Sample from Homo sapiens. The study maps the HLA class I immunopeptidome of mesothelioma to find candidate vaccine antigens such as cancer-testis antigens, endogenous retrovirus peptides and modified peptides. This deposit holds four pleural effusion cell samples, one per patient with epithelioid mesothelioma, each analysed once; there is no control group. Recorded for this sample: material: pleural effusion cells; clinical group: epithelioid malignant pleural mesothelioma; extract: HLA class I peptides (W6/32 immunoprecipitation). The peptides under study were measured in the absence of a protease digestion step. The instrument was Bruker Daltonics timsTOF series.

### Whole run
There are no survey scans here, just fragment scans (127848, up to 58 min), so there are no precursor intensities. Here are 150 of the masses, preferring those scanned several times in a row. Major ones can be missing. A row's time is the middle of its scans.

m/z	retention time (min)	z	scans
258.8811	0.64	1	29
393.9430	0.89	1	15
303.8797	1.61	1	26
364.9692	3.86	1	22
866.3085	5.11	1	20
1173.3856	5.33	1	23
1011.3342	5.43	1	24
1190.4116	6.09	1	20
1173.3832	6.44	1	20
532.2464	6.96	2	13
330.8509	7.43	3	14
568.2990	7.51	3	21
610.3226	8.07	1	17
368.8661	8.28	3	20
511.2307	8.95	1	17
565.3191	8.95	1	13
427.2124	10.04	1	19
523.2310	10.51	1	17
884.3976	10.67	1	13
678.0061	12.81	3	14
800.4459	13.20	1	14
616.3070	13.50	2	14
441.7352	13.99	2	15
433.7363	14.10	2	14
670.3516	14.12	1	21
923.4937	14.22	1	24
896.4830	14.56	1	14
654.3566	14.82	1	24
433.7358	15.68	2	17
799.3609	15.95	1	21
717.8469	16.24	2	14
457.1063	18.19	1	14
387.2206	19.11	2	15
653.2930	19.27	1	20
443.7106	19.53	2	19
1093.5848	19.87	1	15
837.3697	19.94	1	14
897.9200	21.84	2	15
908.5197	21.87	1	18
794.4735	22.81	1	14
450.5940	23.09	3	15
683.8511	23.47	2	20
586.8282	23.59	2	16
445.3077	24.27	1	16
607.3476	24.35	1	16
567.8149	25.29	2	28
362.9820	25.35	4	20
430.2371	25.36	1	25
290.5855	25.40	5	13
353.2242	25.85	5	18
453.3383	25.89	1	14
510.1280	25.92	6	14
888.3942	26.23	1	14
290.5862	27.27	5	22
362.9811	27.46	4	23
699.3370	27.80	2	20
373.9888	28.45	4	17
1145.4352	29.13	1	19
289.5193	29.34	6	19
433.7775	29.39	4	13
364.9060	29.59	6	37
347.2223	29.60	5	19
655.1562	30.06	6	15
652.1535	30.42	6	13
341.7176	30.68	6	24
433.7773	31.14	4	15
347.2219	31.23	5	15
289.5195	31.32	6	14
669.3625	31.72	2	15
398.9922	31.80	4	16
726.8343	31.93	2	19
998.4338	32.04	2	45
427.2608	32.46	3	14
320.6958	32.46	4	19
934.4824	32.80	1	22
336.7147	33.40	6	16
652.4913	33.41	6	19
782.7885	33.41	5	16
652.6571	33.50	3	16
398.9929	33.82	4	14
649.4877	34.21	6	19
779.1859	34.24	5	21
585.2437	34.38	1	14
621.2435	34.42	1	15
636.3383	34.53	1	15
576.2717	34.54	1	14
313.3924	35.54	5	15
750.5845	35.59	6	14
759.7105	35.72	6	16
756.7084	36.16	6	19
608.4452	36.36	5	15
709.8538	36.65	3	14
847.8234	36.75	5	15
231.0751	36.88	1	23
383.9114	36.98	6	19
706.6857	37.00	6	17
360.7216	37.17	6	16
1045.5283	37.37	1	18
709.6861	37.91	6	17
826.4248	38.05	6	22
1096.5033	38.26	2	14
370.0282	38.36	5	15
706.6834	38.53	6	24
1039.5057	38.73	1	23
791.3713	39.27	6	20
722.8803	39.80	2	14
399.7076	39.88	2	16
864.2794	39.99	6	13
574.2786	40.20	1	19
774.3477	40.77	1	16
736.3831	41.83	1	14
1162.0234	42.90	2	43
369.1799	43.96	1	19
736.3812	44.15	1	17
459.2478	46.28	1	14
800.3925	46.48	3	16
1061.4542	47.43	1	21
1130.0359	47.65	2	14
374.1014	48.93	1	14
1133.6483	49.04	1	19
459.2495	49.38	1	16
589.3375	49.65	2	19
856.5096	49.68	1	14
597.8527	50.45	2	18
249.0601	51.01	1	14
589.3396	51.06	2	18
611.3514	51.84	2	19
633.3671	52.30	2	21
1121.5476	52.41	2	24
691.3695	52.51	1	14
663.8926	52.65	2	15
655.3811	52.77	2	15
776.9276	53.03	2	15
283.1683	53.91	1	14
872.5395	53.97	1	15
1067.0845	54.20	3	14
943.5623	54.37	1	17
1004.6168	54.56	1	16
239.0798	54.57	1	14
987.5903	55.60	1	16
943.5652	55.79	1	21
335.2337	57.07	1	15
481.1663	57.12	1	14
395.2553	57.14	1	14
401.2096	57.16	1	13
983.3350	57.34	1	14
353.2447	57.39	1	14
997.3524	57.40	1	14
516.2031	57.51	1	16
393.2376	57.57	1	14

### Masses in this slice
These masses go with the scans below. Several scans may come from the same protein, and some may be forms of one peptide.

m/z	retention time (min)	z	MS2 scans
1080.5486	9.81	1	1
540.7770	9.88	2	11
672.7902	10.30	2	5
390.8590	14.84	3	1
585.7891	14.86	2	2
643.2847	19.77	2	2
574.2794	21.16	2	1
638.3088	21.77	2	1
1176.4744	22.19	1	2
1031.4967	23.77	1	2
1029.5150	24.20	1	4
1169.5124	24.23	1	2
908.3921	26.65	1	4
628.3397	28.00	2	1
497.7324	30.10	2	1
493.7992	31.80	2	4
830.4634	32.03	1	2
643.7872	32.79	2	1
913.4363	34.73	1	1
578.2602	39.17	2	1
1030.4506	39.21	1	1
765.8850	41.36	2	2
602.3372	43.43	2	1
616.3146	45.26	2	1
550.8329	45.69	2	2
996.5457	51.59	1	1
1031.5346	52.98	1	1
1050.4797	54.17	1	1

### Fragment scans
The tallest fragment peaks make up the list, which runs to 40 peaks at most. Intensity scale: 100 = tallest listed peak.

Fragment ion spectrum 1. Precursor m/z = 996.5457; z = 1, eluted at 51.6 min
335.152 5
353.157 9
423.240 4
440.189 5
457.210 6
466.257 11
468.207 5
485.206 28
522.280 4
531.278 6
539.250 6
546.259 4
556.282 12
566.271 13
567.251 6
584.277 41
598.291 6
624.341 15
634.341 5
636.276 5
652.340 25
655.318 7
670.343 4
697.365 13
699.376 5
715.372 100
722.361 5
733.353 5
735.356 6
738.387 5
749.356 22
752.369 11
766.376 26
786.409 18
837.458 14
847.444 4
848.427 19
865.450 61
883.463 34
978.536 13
Peptide call: LPAPSWNVL - 0.99
Protein: 2'-5'-oligoadenylate synthase 2 (OAS2, P29728)
Fragment annotation:
715.372 y(6)
865.450 b(8)
584.277 internal PSWNV
883.463 y(8)
485.206 internal PSWN
766.376 b(7)
652.340 b(6)
749.356 b(7)-17
848.427 b(8)-17
786.409 y(7)
624.341 a(6)
837.458 a(8)
978.536 p-18
697.365 y(6)-18
466.257 b(5)
539.250 internal PAPSW
738.387 a(7)
847.444 b(8)-18

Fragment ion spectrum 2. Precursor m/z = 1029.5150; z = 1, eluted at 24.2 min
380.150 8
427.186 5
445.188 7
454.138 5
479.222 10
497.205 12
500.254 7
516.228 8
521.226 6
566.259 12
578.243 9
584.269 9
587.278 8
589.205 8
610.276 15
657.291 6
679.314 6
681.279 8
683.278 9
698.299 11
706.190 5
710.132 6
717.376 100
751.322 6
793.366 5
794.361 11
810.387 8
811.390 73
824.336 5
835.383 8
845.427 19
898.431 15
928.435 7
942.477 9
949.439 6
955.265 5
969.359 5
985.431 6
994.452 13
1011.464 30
Peptide call: SPQPSSNLSL - 0.99
Protein: Nesprin-1 (SYNE1, Q8NF91)
Fragment annotation:
717.376 y(7)
811.390 b(8)
845.427 y(8)
898.431 b(9)
566.259 b(6)-18
794.361 b(8)-17
698.299 b(7)
479.222 b(5)-18
584.269 b(6)
942.477 y(9)
681.279 b(7)-17
793.366 b(8)-18

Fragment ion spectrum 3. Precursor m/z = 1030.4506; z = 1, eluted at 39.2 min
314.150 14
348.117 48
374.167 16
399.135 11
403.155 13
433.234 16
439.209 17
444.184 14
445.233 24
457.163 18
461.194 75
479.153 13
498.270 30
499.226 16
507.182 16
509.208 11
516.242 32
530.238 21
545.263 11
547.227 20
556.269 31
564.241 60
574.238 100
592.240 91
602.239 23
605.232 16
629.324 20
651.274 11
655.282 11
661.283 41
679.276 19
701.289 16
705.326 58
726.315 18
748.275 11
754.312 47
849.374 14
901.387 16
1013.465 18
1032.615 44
Peptide call: MESMLISGY - 0.99
Protein: T-complex protein 1 subunit alpha (TCP1, P17987)
Fragment annotation:
574.238 b(5)-18
592.240 b(5)
461.194 internal ESML
564.241 a(5)
705.326 b(6)
348.117 b(3)
439.209 y(4)
849.374 b(8)
479.153 b(4)

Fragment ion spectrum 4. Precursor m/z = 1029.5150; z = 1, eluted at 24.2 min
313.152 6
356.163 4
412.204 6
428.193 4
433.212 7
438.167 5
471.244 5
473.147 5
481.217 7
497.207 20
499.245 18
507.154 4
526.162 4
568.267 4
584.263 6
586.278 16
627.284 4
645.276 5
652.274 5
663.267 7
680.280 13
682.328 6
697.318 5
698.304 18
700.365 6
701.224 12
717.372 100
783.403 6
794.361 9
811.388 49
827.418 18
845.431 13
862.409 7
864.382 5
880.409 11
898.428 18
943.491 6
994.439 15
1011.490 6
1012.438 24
The same precursor as scan 2 and at about the same time. Shared peaks include that scan's b(6), b(7), b(8), b(9), y(7) and y(8).
Peptide call: SPQPSSNLSL - 0.99
Protein: Nesprin-1 (SYNE1, Q8NF91)
Fragment annotation:
717.372 y(7)
811.388 b(8)
827.418 y(8)-18
898.428 b(9)
499.245 internal PSSNL
698.304 b(7)
586.278 internal PSSNLS
845.431 y(8)
880.409 b(9)-18
794.361 b(8)-17
313.152 b(3)
783.403 a(8)
584.263 b(6)

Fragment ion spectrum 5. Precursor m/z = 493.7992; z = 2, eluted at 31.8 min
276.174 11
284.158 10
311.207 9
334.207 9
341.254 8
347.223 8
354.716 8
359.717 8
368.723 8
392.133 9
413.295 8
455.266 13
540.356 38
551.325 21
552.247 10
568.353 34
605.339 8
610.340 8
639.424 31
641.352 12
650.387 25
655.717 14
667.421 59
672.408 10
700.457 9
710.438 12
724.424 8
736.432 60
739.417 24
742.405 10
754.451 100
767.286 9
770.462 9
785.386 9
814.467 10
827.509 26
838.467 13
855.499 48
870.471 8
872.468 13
Peptide call: QLRGLVSTL - 0.99
Protein: Enhancer of mRNA-decapping protein 4 (EDC4, Q6P2E9)
Fragment annotation:
754.451 b(7)
667.421 b(6)
855.499 b(8)
540.356 a(5)
568.353 b(5)
639.424 a(6)
827.509 a(8)
650.387 b(6)-17
551.325 b(5)-17
455.266 b(4)
838.467 b(8)-17
368.723 b(7)-18^2

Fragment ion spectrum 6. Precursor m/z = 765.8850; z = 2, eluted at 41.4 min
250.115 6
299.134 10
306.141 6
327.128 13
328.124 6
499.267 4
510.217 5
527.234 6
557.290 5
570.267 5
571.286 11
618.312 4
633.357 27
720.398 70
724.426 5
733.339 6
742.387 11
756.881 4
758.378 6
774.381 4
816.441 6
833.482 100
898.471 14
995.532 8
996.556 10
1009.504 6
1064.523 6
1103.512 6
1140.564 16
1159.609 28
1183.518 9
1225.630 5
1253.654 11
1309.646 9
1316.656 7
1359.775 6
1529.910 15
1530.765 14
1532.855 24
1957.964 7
Peptide call: NYLNQGVVHSITW - 0.90
Protein: Importin-8 (IPO8, O15397)
Fragment annotation:
1140.564 y(10)
1530.765 p
898.471 y(8)
1253.654 y(11)
742.387 y(6)
1309.646 b(12)-17
250.115 a(2)
306.141 y(2)
1009.504 y(9)-17
1225.630 b(11)
756.881 p-18^2
618.312 y(11)-18^2

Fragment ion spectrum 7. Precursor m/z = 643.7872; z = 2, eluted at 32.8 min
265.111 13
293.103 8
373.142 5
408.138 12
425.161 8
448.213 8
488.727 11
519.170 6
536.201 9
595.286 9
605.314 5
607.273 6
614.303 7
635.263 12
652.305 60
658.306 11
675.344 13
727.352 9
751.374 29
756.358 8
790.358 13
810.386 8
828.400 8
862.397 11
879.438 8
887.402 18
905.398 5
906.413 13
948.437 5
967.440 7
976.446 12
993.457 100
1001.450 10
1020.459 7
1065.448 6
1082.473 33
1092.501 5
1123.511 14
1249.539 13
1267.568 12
Peptide call: YEDQVGKFDW - 0.99
Protein: ER membrane protein complex subunit 1 (EMC1, Q8N766)
Fragment annotation:
652.305 y(5)
1082.473 b(9)
751.374 y(6)
1123.511 y(9)
265.111 a(2)
976.446 y(8)-18
635.263 b(5)
408.138 b(3)
488.727 y(8)-18^2
862.397 y(7)-17
595.286 y(4)
536.201 b(4)
879.438 y(7)
448.213 internal GKFD
967.440 b(8)
607.273 a(5)
519.170 b(4)-17
1065.448 b(9)-17

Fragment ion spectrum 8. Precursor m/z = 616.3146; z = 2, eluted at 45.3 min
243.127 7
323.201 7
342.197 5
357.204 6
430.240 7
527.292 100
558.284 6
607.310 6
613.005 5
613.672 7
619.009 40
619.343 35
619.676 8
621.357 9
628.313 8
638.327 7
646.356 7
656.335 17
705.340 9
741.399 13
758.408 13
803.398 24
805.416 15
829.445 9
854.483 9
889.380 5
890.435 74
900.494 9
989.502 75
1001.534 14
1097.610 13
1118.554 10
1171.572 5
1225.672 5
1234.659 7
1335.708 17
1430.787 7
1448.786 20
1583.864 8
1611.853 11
Peptide call: LEVSFEPPKW - 0.99
Protein: 2'-5'-oligoadenylate synthase 2 (OAS2, P29728)
Fragment annotation:
527.292 y(4)
989.502 y(8)
890.435 y(7)
803.398 y(6)
656.335 y(5)
1118.554 y(9)
705.340 b(6)
638.327 y(5)-18
323.201 internal PPK
243.127 b(2)
430.240 y(3)
607.310 p-18^2
558.284 b(5)-18
342.197 b(3)

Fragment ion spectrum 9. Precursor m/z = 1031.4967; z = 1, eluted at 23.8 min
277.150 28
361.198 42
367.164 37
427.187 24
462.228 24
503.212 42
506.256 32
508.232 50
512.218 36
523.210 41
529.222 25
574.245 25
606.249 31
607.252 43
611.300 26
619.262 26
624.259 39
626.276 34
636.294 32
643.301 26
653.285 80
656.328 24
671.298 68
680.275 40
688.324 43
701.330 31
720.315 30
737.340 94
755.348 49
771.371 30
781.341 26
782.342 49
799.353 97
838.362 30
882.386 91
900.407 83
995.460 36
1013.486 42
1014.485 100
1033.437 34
Peptide call: LYSGSYQTI - 0.99
Protein: E3 ubiquitin-protein ligase TRAF7 (TRAF7, Q6Q0C0)
Fragment annotation:
1014.485 p-17
799.353 b(7)
737.340 y(7)-18
882.386 b(8)-18
900.407 b(8)
653.285 b(6)-18
671.298 b(6)
508.232 b(5)
755.348 y(7)
782.342 b(7)-17
1013.486 p-18
361.198 y(3)
506.256 y(4)-18
277.150 b(2)
611.300 y(5)
781.341 b(7)-18
643.301 a(6)

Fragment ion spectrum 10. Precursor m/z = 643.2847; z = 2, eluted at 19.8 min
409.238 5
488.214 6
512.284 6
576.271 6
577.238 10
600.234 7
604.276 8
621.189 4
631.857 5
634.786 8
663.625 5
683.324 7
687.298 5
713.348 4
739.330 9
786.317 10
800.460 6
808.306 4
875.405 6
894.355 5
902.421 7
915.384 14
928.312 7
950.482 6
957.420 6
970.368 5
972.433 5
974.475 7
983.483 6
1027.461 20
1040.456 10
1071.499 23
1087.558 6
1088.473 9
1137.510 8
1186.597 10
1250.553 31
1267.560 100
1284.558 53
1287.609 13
Peptide call: no reliable match

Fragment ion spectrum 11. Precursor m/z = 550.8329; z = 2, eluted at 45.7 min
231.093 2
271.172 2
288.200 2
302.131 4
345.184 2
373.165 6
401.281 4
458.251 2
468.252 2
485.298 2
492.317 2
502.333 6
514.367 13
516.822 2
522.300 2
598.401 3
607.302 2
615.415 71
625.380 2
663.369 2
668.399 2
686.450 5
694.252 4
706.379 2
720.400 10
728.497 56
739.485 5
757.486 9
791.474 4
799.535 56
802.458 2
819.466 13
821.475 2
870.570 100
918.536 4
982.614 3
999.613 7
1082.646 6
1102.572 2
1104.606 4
Peptide call: TEAAITILRI - 0.99
Protein: T-complex protein 1 subunit alpha (TCP1, P17987)
Fragment annotation:
870.570 y(8)
615.415 y(5)
728.497 y(6)
799.535 y(7)
514.367 y(4)
999.613 y(9)
373.165 b(4)
401.281 y(3)
302.131 b(3)
288.200 y(2)
271.172 y(2)-17
231.093 b(2)

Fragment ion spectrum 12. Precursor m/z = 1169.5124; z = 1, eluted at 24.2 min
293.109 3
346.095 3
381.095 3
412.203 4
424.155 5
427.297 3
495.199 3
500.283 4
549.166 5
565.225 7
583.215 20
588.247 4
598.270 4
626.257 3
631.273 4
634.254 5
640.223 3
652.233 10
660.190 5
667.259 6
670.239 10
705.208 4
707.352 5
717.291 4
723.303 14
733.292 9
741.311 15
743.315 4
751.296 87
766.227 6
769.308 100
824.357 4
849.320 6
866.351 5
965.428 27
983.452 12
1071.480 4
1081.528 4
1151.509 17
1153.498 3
Peptide call: GEHGDSSVPVW - 0.99
Protein: L-lactate dehydrogenase A chain (LDHA, P00338) (or a close relative)
Fragment annotation:
769.308 b(8)
751.296 b(8)-18
965.428 b(10)
1151.509 p-18
741.311 a(8)
983.452 y(9)
670.239 b(7)
652.233 b(7)-18
866.351 b(9)
500.283 y(4)

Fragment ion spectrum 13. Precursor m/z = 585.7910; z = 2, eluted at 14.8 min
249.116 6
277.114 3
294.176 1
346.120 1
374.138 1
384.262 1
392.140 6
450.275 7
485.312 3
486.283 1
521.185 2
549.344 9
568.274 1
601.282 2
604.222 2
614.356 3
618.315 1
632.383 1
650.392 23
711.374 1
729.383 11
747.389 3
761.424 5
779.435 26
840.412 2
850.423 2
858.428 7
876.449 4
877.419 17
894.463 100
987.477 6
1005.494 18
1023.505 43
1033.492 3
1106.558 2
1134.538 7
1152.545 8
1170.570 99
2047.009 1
Peptide call: FEDETVRKF - 0.99
Protein: 2'-5'-oligoadenylate synthase 2 (OAS2, P29728)
Fragment annotation:
894.463 y(7)
1170.570 p
1023.505 y(8)
779.435 y(6)
650.392 y(5)
1005.494 b(8)
549.344 y(4)
450.275 y(3)
392.140 b(3)
249.116 a(2)
987.477 b(8)-18
761.424 y(6)-18
876.449 y(7)-18
485.312 internal TVRK
277.114 b(2)
604.222 b(5)-18
521.185 b(4)
374.138 b(3)-18
632.383 y(5)-18
384.262 internal VRK
346.120 internal DET
294.176 y(2)

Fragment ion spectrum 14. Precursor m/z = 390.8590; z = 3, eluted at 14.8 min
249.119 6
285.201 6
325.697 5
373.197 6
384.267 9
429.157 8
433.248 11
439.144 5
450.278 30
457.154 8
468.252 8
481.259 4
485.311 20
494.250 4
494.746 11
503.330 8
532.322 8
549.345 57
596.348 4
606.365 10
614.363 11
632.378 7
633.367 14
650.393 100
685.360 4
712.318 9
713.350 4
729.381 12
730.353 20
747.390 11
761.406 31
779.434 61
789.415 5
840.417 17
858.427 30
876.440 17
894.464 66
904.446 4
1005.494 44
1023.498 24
Same neutral mass as scan 13, at another charge and at about the same time. Recurring here: scan 13's b(8), y(3), y(4), y(5), y(6), y(7) and y(8).
Peptide call: FEDETVRKF - 0.99
Protein: 2'-5'-oligoadenylate synthase 2 (OAS2, P29728)
Fragment annotation:
650.393 y(5)
894.464 y(7)
779.434 y(6)
549.345 y(4)
1005.494 b(8)
450.278 y(3)
1023.498 y(8)
485.311 internal TVRK
876.440 y(7)-18
633.367 y(5)-17
433.248 y(3)-17
384.267 internal VRK
532.322 y(4)-17
632.378 y(5)-18
285.201 internal RK
249.119 a(2)
325.697 y(5)^2
494.250 b(8)-18^2

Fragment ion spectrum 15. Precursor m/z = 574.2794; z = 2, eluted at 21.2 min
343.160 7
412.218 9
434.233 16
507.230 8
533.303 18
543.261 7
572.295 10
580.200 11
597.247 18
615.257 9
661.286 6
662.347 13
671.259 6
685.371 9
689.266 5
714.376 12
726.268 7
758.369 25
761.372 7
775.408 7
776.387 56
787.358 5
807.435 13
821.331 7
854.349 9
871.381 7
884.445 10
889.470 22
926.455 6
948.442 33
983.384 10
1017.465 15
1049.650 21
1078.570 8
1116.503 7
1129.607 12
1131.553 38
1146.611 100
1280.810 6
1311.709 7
Peptide call: EEINEVKTW - 0.99
Protein: Inhibitor of nuclear factor kappa-B kinase-interacting protein (IKBIP, Q70UQ0)
Fragment annotation:
776.387 y(6)
758.369 y(6)-18
889.470 y(7)
533.303 y(4)
597.247 b(5)-18
434.233 y(3)
662.347 y(5)
615.257 b(5)
343.160 internal NEV

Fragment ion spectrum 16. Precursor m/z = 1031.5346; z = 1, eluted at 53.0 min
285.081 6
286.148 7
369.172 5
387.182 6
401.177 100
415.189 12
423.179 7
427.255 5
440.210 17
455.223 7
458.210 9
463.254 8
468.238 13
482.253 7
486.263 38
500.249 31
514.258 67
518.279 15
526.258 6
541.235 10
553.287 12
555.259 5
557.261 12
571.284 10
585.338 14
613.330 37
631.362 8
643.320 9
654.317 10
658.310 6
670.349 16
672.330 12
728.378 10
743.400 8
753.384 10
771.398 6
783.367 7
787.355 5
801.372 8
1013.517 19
Peptide call: VWDIVGTEL - 0.99
Protein: E3 ubiquitin-protein ligase TRAF7 (TRAF7, Q6Q0C0)
Fragment annotation:
401.177 b(3)
514.258 b(4)
486.263 a(4)
613.330 b(5)
1013.517 p-18
670.349 b(6)
518.279 y(5)
585.338 a(5)
415.189 internal WDI
753.384 b(7)-18
728.378 y(7)-18
631.362 y(6)
743.400 a(7)
286.148 b(2)
387.182 internal VGTE
771.398 b(7)

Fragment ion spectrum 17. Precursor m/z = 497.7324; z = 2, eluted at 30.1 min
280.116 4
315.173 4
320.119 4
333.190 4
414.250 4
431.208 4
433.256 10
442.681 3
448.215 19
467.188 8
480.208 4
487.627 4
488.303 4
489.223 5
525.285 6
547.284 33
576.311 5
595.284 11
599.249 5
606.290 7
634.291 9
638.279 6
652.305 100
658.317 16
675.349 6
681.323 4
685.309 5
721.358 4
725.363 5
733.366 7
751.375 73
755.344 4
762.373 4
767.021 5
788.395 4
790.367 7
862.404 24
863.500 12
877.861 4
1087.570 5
Relative to scan 7, the neutral mass is about 292.11 Da lighter. Shared peaks include that scan's y(4), y(5) and y(6). Moved by the same mass: scan 7's b(9) to 790.367 (b(7) here).
Peptide call: DQVGKFDW - 0.99
Protein: ER membrane protein complex subunit 1 (EMC1, Q8N766)
Fragment annotation:
652.305 y(5)
751.375 y(6)
862.404 y(7)-17
448.215 internal GKFD
658.317 b(6)-17
595.284 y(4)
634.291 y(5)-18
467.188 y(3)
733.366 y(6)-18
790.367 b(7)
675.349 b(6)
489.223 p-17^2
431.208 y(7)-18^2
762.373 a(7)
333.190 internal GKF
320.119 y(2)

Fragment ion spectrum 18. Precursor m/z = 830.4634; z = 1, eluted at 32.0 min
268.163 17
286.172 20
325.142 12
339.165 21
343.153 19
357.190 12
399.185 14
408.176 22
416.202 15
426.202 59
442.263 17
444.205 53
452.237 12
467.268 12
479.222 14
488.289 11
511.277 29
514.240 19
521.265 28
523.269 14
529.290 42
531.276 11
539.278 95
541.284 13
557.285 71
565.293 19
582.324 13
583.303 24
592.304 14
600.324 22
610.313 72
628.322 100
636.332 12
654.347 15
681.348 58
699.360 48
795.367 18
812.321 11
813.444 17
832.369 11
Peptide call: SPSATLAAL - 0.99
Protein: Probable E3 ubiquitin-protein ligase HECTD4 (HECTD4, Q9Y4D8)
Fragment annotation:
628.322 b(7)
539.278 b(6)-18
610.313 b(7)-18
557.285 b(6)
426.202 b(5)-18
681.348 b(8)-18
444.205 b(5)
699.360 b(8)
529.290 a(6)
600.324 a(7)
286.172 internal ATL
343.153 b(4)
813.444 p-17
268.163 internal ATL-18
416.202 a(5)
541.284 internal PSATLA
325.142 b(4)-18
488.289 y(5)

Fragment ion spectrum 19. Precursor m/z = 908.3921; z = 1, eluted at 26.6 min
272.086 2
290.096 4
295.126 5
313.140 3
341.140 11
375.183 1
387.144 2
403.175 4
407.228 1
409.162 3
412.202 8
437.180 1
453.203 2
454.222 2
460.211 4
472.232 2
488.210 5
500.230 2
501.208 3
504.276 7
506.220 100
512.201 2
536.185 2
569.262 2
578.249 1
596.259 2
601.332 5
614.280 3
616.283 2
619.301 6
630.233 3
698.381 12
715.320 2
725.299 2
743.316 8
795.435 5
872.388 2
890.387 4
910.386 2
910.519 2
Peptide call: SSDLPGGEF - 0.99
Protein: 2'-5'-oligoadenylate synthase 2 (OAS2, P29728)
Fragment annotation:
506.220 y(5)
341.140 internal PGGE
743.316 b(8)
619.301 y(6)
295.126 y(2)
488.210 y(5)-18
290.096 b(3)
890.387 p-18
403.175 b(4)
409.162 y(4)
614.280 b(7)
715.320 a(8)
596.259 b(7)-18
725.299 b(8)-18
472.232 a(5)
500.230 b(5)
375.183 a(4)

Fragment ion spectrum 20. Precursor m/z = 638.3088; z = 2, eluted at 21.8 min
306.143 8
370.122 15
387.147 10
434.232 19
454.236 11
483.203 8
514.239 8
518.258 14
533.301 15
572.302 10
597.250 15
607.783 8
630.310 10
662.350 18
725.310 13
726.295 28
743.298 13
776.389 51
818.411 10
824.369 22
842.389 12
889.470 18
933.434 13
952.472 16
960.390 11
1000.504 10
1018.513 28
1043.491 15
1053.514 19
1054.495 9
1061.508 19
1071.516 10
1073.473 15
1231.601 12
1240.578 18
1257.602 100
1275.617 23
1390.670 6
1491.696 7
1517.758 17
Compared with scan 15, this peptide measures about 128.06 Da heavier. The peaks in common include that scan's y(3), y(4), y(5), y(6) and y(7). Shifted by that mass: scan 15's b(5) to 743.298 (b(6) here).
Peptide call: QEEINEVKTW - 0.99
Protein: Inhibitor of nuclear factor kappa-B kinase-interacting protein (IKBIP, Q70UQ0)
Fragment annotation:
776.389 y(6)
1018.513 y(8)
726.295 b(6)-17
1275.617 p
824.369 b(7)-18
434.232 y(3)
1053.514 b(9)-18
889.470 y(7)
662.350 y(5)
952.472 b(8)-18
370.122 b(3)-17
597.250 b(5)-17
533.301 y(4)
725.310 b(6)-18
743.298 b(6)
842.389 b(7)
1000.504 y(8)-18
1071.516 b(9)
387.147 b(3)
1054.495 b(9)-17
483.203 b(4)-17
306.143 y(2)

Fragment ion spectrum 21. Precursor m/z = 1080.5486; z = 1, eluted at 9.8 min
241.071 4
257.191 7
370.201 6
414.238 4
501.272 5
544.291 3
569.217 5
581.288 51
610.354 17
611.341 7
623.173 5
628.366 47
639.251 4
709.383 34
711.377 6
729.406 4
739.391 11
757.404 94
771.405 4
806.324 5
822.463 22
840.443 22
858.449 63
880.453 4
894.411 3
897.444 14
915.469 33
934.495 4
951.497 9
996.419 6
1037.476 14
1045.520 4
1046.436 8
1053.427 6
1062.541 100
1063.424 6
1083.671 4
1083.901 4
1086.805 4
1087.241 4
Peptide call: EEIKKETGF - 0.99
Protein: Calcineurin B homologous protein 1 (CHP1, Q99653)
Fragment annotation:
1062.541 p-18
757.404 b(6)
858.449 b(7)
581.288 y(5)
628.366 b(5)
709.383 y(6)
915.469 b(8)
840.443 b(7)-18
822.463 y(7)
610.354 b(5)-18
739.391 b(6)-18
951.497 y(8)
611.341 b(5)-17
257.191 internal KK
729.406 a(6)

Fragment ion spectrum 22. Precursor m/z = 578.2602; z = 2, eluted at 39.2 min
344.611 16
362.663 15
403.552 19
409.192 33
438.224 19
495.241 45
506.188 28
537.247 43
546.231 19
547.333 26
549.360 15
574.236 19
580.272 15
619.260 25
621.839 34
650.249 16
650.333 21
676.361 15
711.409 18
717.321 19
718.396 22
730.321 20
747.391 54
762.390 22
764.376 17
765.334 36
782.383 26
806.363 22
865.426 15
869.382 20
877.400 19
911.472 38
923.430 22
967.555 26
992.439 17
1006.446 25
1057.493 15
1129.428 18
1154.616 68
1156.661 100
Peptide call: DEFNLQKMM - 0.99
Protein: ER membrane protein complex subunit 1 (EMC1, Q8N766)
Fragment annotation:
537.247 y(4)
911.472 y(7)
409.192 y(3)
506.188 b(4)
619.260 b(5)
1006.446 b(8)
650.333 y(5)
730.321 b(6)-17
438.224 b(7)^2
764.376 y(6)

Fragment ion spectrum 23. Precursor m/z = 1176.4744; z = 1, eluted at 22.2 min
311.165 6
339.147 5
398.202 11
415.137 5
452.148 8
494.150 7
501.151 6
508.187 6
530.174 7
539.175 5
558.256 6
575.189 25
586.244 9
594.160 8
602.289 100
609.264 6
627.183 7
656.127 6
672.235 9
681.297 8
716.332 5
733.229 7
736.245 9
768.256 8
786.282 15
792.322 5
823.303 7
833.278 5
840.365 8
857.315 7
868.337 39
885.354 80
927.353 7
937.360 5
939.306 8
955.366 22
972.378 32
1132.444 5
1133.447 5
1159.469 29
Peptide call: EEDSNPNVSW - 0.99
Protein: ER degradation-enhancing alpha-mannosidase-like protein 3 (EDEM3, Q9BZQ6)
Fragment annotation:
602.289 y(5)
885.354 b(8)
868.337 b(8)-17
972.378 b(9)
575.189 b(5)
955.366 b(9)-17
786.282 b(7)
398.202 internal PNVS
672.235 b(6)
768.256 b(7)-18
311.165 internal PNV
716.332 y(6)

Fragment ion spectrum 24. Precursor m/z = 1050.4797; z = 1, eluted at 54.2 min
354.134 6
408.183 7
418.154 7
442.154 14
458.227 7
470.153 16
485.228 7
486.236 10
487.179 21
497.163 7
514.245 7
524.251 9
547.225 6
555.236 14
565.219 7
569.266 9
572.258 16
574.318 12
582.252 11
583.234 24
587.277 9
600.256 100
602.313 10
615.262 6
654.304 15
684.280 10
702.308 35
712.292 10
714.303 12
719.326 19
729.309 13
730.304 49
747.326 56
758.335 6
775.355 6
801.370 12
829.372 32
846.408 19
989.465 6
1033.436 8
Peptide call: DEAGNLFVW - 0.99
Protein: Enhancer of mRNA-decapping protein 4 (EDC4, Q6P2E9)
Fragment annotation:
600.256 b(6)
747.326 b(7)
730.304 b(7)-17
829.372 b(8)-17
583.234 b(6)-17
487.179 b(5)
846.408 b(8)
719.326 a(7)
470.153 b(5)-17
729.309 b(7)-18
582.252 b(6)-18
1033.436 p-17

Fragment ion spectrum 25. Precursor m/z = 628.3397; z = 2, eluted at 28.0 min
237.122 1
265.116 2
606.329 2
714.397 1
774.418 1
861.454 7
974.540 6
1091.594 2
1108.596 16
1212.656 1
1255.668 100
Peptide call: TYISAIRERF - 0.60
Protein: Nuclear RNA export factor 1 (NXF1, Q9UBU9), if the peptide is right
Fragment annotation:
1255.668 p
861.454 y(7)-17
974.540 y(8)-17
265.116 b(2)
237.122 a(2)
774.418 y(6)-17

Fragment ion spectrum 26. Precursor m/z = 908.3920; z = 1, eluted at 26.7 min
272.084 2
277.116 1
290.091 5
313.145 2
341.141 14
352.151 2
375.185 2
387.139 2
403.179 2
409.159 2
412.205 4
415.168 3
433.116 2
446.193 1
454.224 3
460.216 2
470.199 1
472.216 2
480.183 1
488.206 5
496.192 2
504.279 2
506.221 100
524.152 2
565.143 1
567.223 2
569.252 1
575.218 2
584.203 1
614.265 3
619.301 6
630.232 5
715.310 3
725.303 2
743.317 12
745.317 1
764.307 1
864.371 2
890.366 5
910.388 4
Same precursor as scan 19 and at about the same time. The peaks in common include scan 19's b(3), b(4), b(7), b(8), y(4), y(5) and y(6).
Peptide call: SSDLPGGEF - 0.99
Protein: 2'-5'-oligoadenylate synthase 2 (OAS2, P29728)
Fragment annotation:
506.221 y(5)
341.141 internal PGGE
743.317 b(8)
619.301 y(6)
290.091 b(3)
488.206 y(5)-18
890.366 p-18
715.310 a(8)
614.265 b(7)
403.179 b(4)
725.303 b(8)-18
352.151 y(3)
409.159 y(4)
375.185 a(4)
277.116 y(2)-18

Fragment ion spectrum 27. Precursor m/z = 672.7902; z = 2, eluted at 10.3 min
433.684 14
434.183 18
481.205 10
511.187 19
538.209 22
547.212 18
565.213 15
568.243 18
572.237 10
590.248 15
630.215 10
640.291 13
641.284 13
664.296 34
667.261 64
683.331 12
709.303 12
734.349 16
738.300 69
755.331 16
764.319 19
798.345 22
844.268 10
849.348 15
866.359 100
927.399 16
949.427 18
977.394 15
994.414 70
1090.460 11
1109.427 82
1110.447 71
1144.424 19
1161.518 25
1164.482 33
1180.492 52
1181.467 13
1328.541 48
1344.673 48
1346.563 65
Peptide call: unidentified

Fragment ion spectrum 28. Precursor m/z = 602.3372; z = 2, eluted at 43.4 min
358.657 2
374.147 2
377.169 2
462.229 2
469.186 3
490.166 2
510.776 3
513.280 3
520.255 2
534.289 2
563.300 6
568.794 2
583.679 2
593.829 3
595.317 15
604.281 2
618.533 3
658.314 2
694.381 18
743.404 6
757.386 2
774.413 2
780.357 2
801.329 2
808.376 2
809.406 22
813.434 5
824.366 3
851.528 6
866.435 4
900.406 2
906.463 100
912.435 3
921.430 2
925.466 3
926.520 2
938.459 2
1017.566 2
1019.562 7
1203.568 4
Peptide call: LALPDVSLGRY - 0.99
Protein: Mucolipin-1 (MCOLN1, Q9GZU1)
Fragment annotation:
906.463 y(8)
809.406 y(7)
694.381 y(6)
595.317 y(5)
1019.562 y(9)
593.829 p-17^2

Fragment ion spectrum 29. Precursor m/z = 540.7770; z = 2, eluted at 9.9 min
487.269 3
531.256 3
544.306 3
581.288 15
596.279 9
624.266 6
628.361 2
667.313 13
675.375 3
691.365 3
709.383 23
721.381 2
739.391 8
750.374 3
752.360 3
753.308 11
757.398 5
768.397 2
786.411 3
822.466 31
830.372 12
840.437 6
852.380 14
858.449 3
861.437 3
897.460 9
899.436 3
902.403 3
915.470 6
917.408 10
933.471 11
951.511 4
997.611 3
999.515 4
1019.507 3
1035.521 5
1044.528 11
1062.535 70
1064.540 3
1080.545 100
The same neutral mass as scan 21, at another charge and at about the same time. The peaks in common include scan 21's b(5), b(6), b(7), b(8), y(5), y(6), y(7) and y(8).
Peptide call: EEIKKETGF - 0.99
Protein: Calcineurin B homologous protein 1 (CHP1, Q99653)
Fragment annotation:
1080.545 p
822.466 y(7)
709.383 y(6)
581.288 y(5)
897.460 b(8)-18
739.391 b(6)-18
915.470 b(8)
840.437 b(7)-18
757.398 b(6)
951.511 y(8)
691.365 y(6)-18
858.449 b(7)
628.361 b(5)

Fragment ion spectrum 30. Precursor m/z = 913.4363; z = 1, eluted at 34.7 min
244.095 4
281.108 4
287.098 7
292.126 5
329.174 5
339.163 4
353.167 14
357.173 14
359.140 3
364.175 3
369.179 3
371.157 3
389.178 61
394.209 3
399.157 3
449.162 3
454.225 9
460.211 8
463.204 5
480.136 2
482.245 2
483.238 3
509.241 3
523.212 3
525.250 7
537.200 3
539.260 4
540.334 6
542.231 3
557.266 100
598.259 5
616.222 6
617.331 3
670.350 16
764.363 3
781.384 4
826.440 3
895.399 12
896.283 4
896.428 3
Peptide call: NELPAPSW - 0.99
Protein: 2'-5'-oligoadenylate synthase 2 (OAS2, P29728)
Fragment annotation:
557.266 y(5)
389.178 y(3)
670.350 y(6)
357.173 b(3)
454.225 b(4)
460.211 y(4)
292.126 y(2)
539.260 y(5)-18
781.384 y(7)-18

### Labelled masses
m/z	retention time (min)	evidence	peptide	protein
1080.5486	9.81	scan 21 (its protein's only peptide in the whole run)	EEIKKETGF	CHP1 (rests on one peptide)
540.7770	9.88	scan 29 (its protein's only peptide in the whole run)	EEIKKETGF	CHP1 (rests on one peptide)
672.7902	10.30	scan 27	unlabelled	-
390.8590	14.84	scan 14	FEDETVRKF	OAS2
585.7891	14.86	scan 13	FEDETVRKF	OAS2
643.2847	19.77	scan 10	unlabelled	-
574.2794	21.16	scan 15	EEINEVKTW	IKBIP
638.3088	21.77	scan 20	QEEINEVKTW	IKBIP
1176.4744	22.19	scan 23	EEDSNPNVSW	EDEM3
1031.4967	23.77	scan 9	LYSGSYQTI	TRAF7
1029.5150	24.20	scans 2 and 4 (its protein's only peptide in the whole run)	SPQPSSNLSL	SYNE1 (rests on one peptide)
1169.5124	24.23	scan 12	GEHGDSSVPVW	LDHA (or a close relative)
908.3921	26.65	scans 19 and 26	SSDLPGGEF	OAS2
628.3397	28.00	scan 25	TYISAIRERF (uncertain)	NXF1, if the peptide is right
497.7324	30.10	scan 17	DQVGKFDW	EMC1
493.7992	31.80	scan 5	QLRGLVSTL	EDC4
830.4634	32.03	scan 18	SPSATLAAL	HECTD4
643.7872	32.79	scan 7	YEDQVGKFDW	EMC1
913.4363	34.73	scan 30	NELPAPSW	OAS2
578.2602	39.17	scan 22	DEFNLQKMM	EMC1
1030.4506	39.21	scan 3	MESMLISGY	TCP1
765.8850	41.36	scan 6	NYLNQGVVHSITW	IPO8
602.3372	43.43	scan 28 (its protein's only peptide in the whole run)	LALPDVSLGRY	MCOLN1 (rests on one peptide)
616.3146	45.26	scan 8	LEVSFEPPKW	OAS2
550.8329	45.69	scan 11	TEAAITILRI	TCP1
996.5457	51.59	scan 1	LPAPSWNVL	OAS2
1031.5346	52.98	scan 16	VWDIVGTEL	TRAF7
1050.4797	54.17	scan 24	DEAGNLFVW	EDC4

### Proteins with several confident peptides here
- Scans 1, 8, 13, 14, 19, 26 and 30: 5 peptides of 2'-5'-oligoadenylate synthase 2 (OAS2, P29728). These scans cover residues 326-336, 450-459, 512-520 and 615-623 of its 719 residues.
- Scans 3 and 11: 2 peptides of T-complex protein 1 subunit alpha (TCP1, P17987). These scans cover residues 206-214 and 518-527 of its 556 residues.
- Scans 5 and 24: 2 peptides of Enhancer of mRNA-decapping protein 4 (EDC4, Q6P2E9). These scans cover residues 196-204 and 1173-1181 of its 1401 residues.
- Scans 7, 17 and 22: 3 peptides of ER membrane protein complex subunit 1 (EMC1, Q8N766). These scans cover residues 23-32 and 528-536 of its 993 residues.
- Scans 9 and 16: 2 peptides of E3 ubiquitin-protein ligase TRAF7 (TRAF7, Q6Q0C0). These scans cover residues 502-510 and 533-541 of its 670 residues.
- Scans 15 and 20: 2 peptides of Inhibitor of nuclear factor kappa-B kinase-interacting protein (IKBIP, Q70UQ0). These scans cover residues 123-132 of its 350 residues.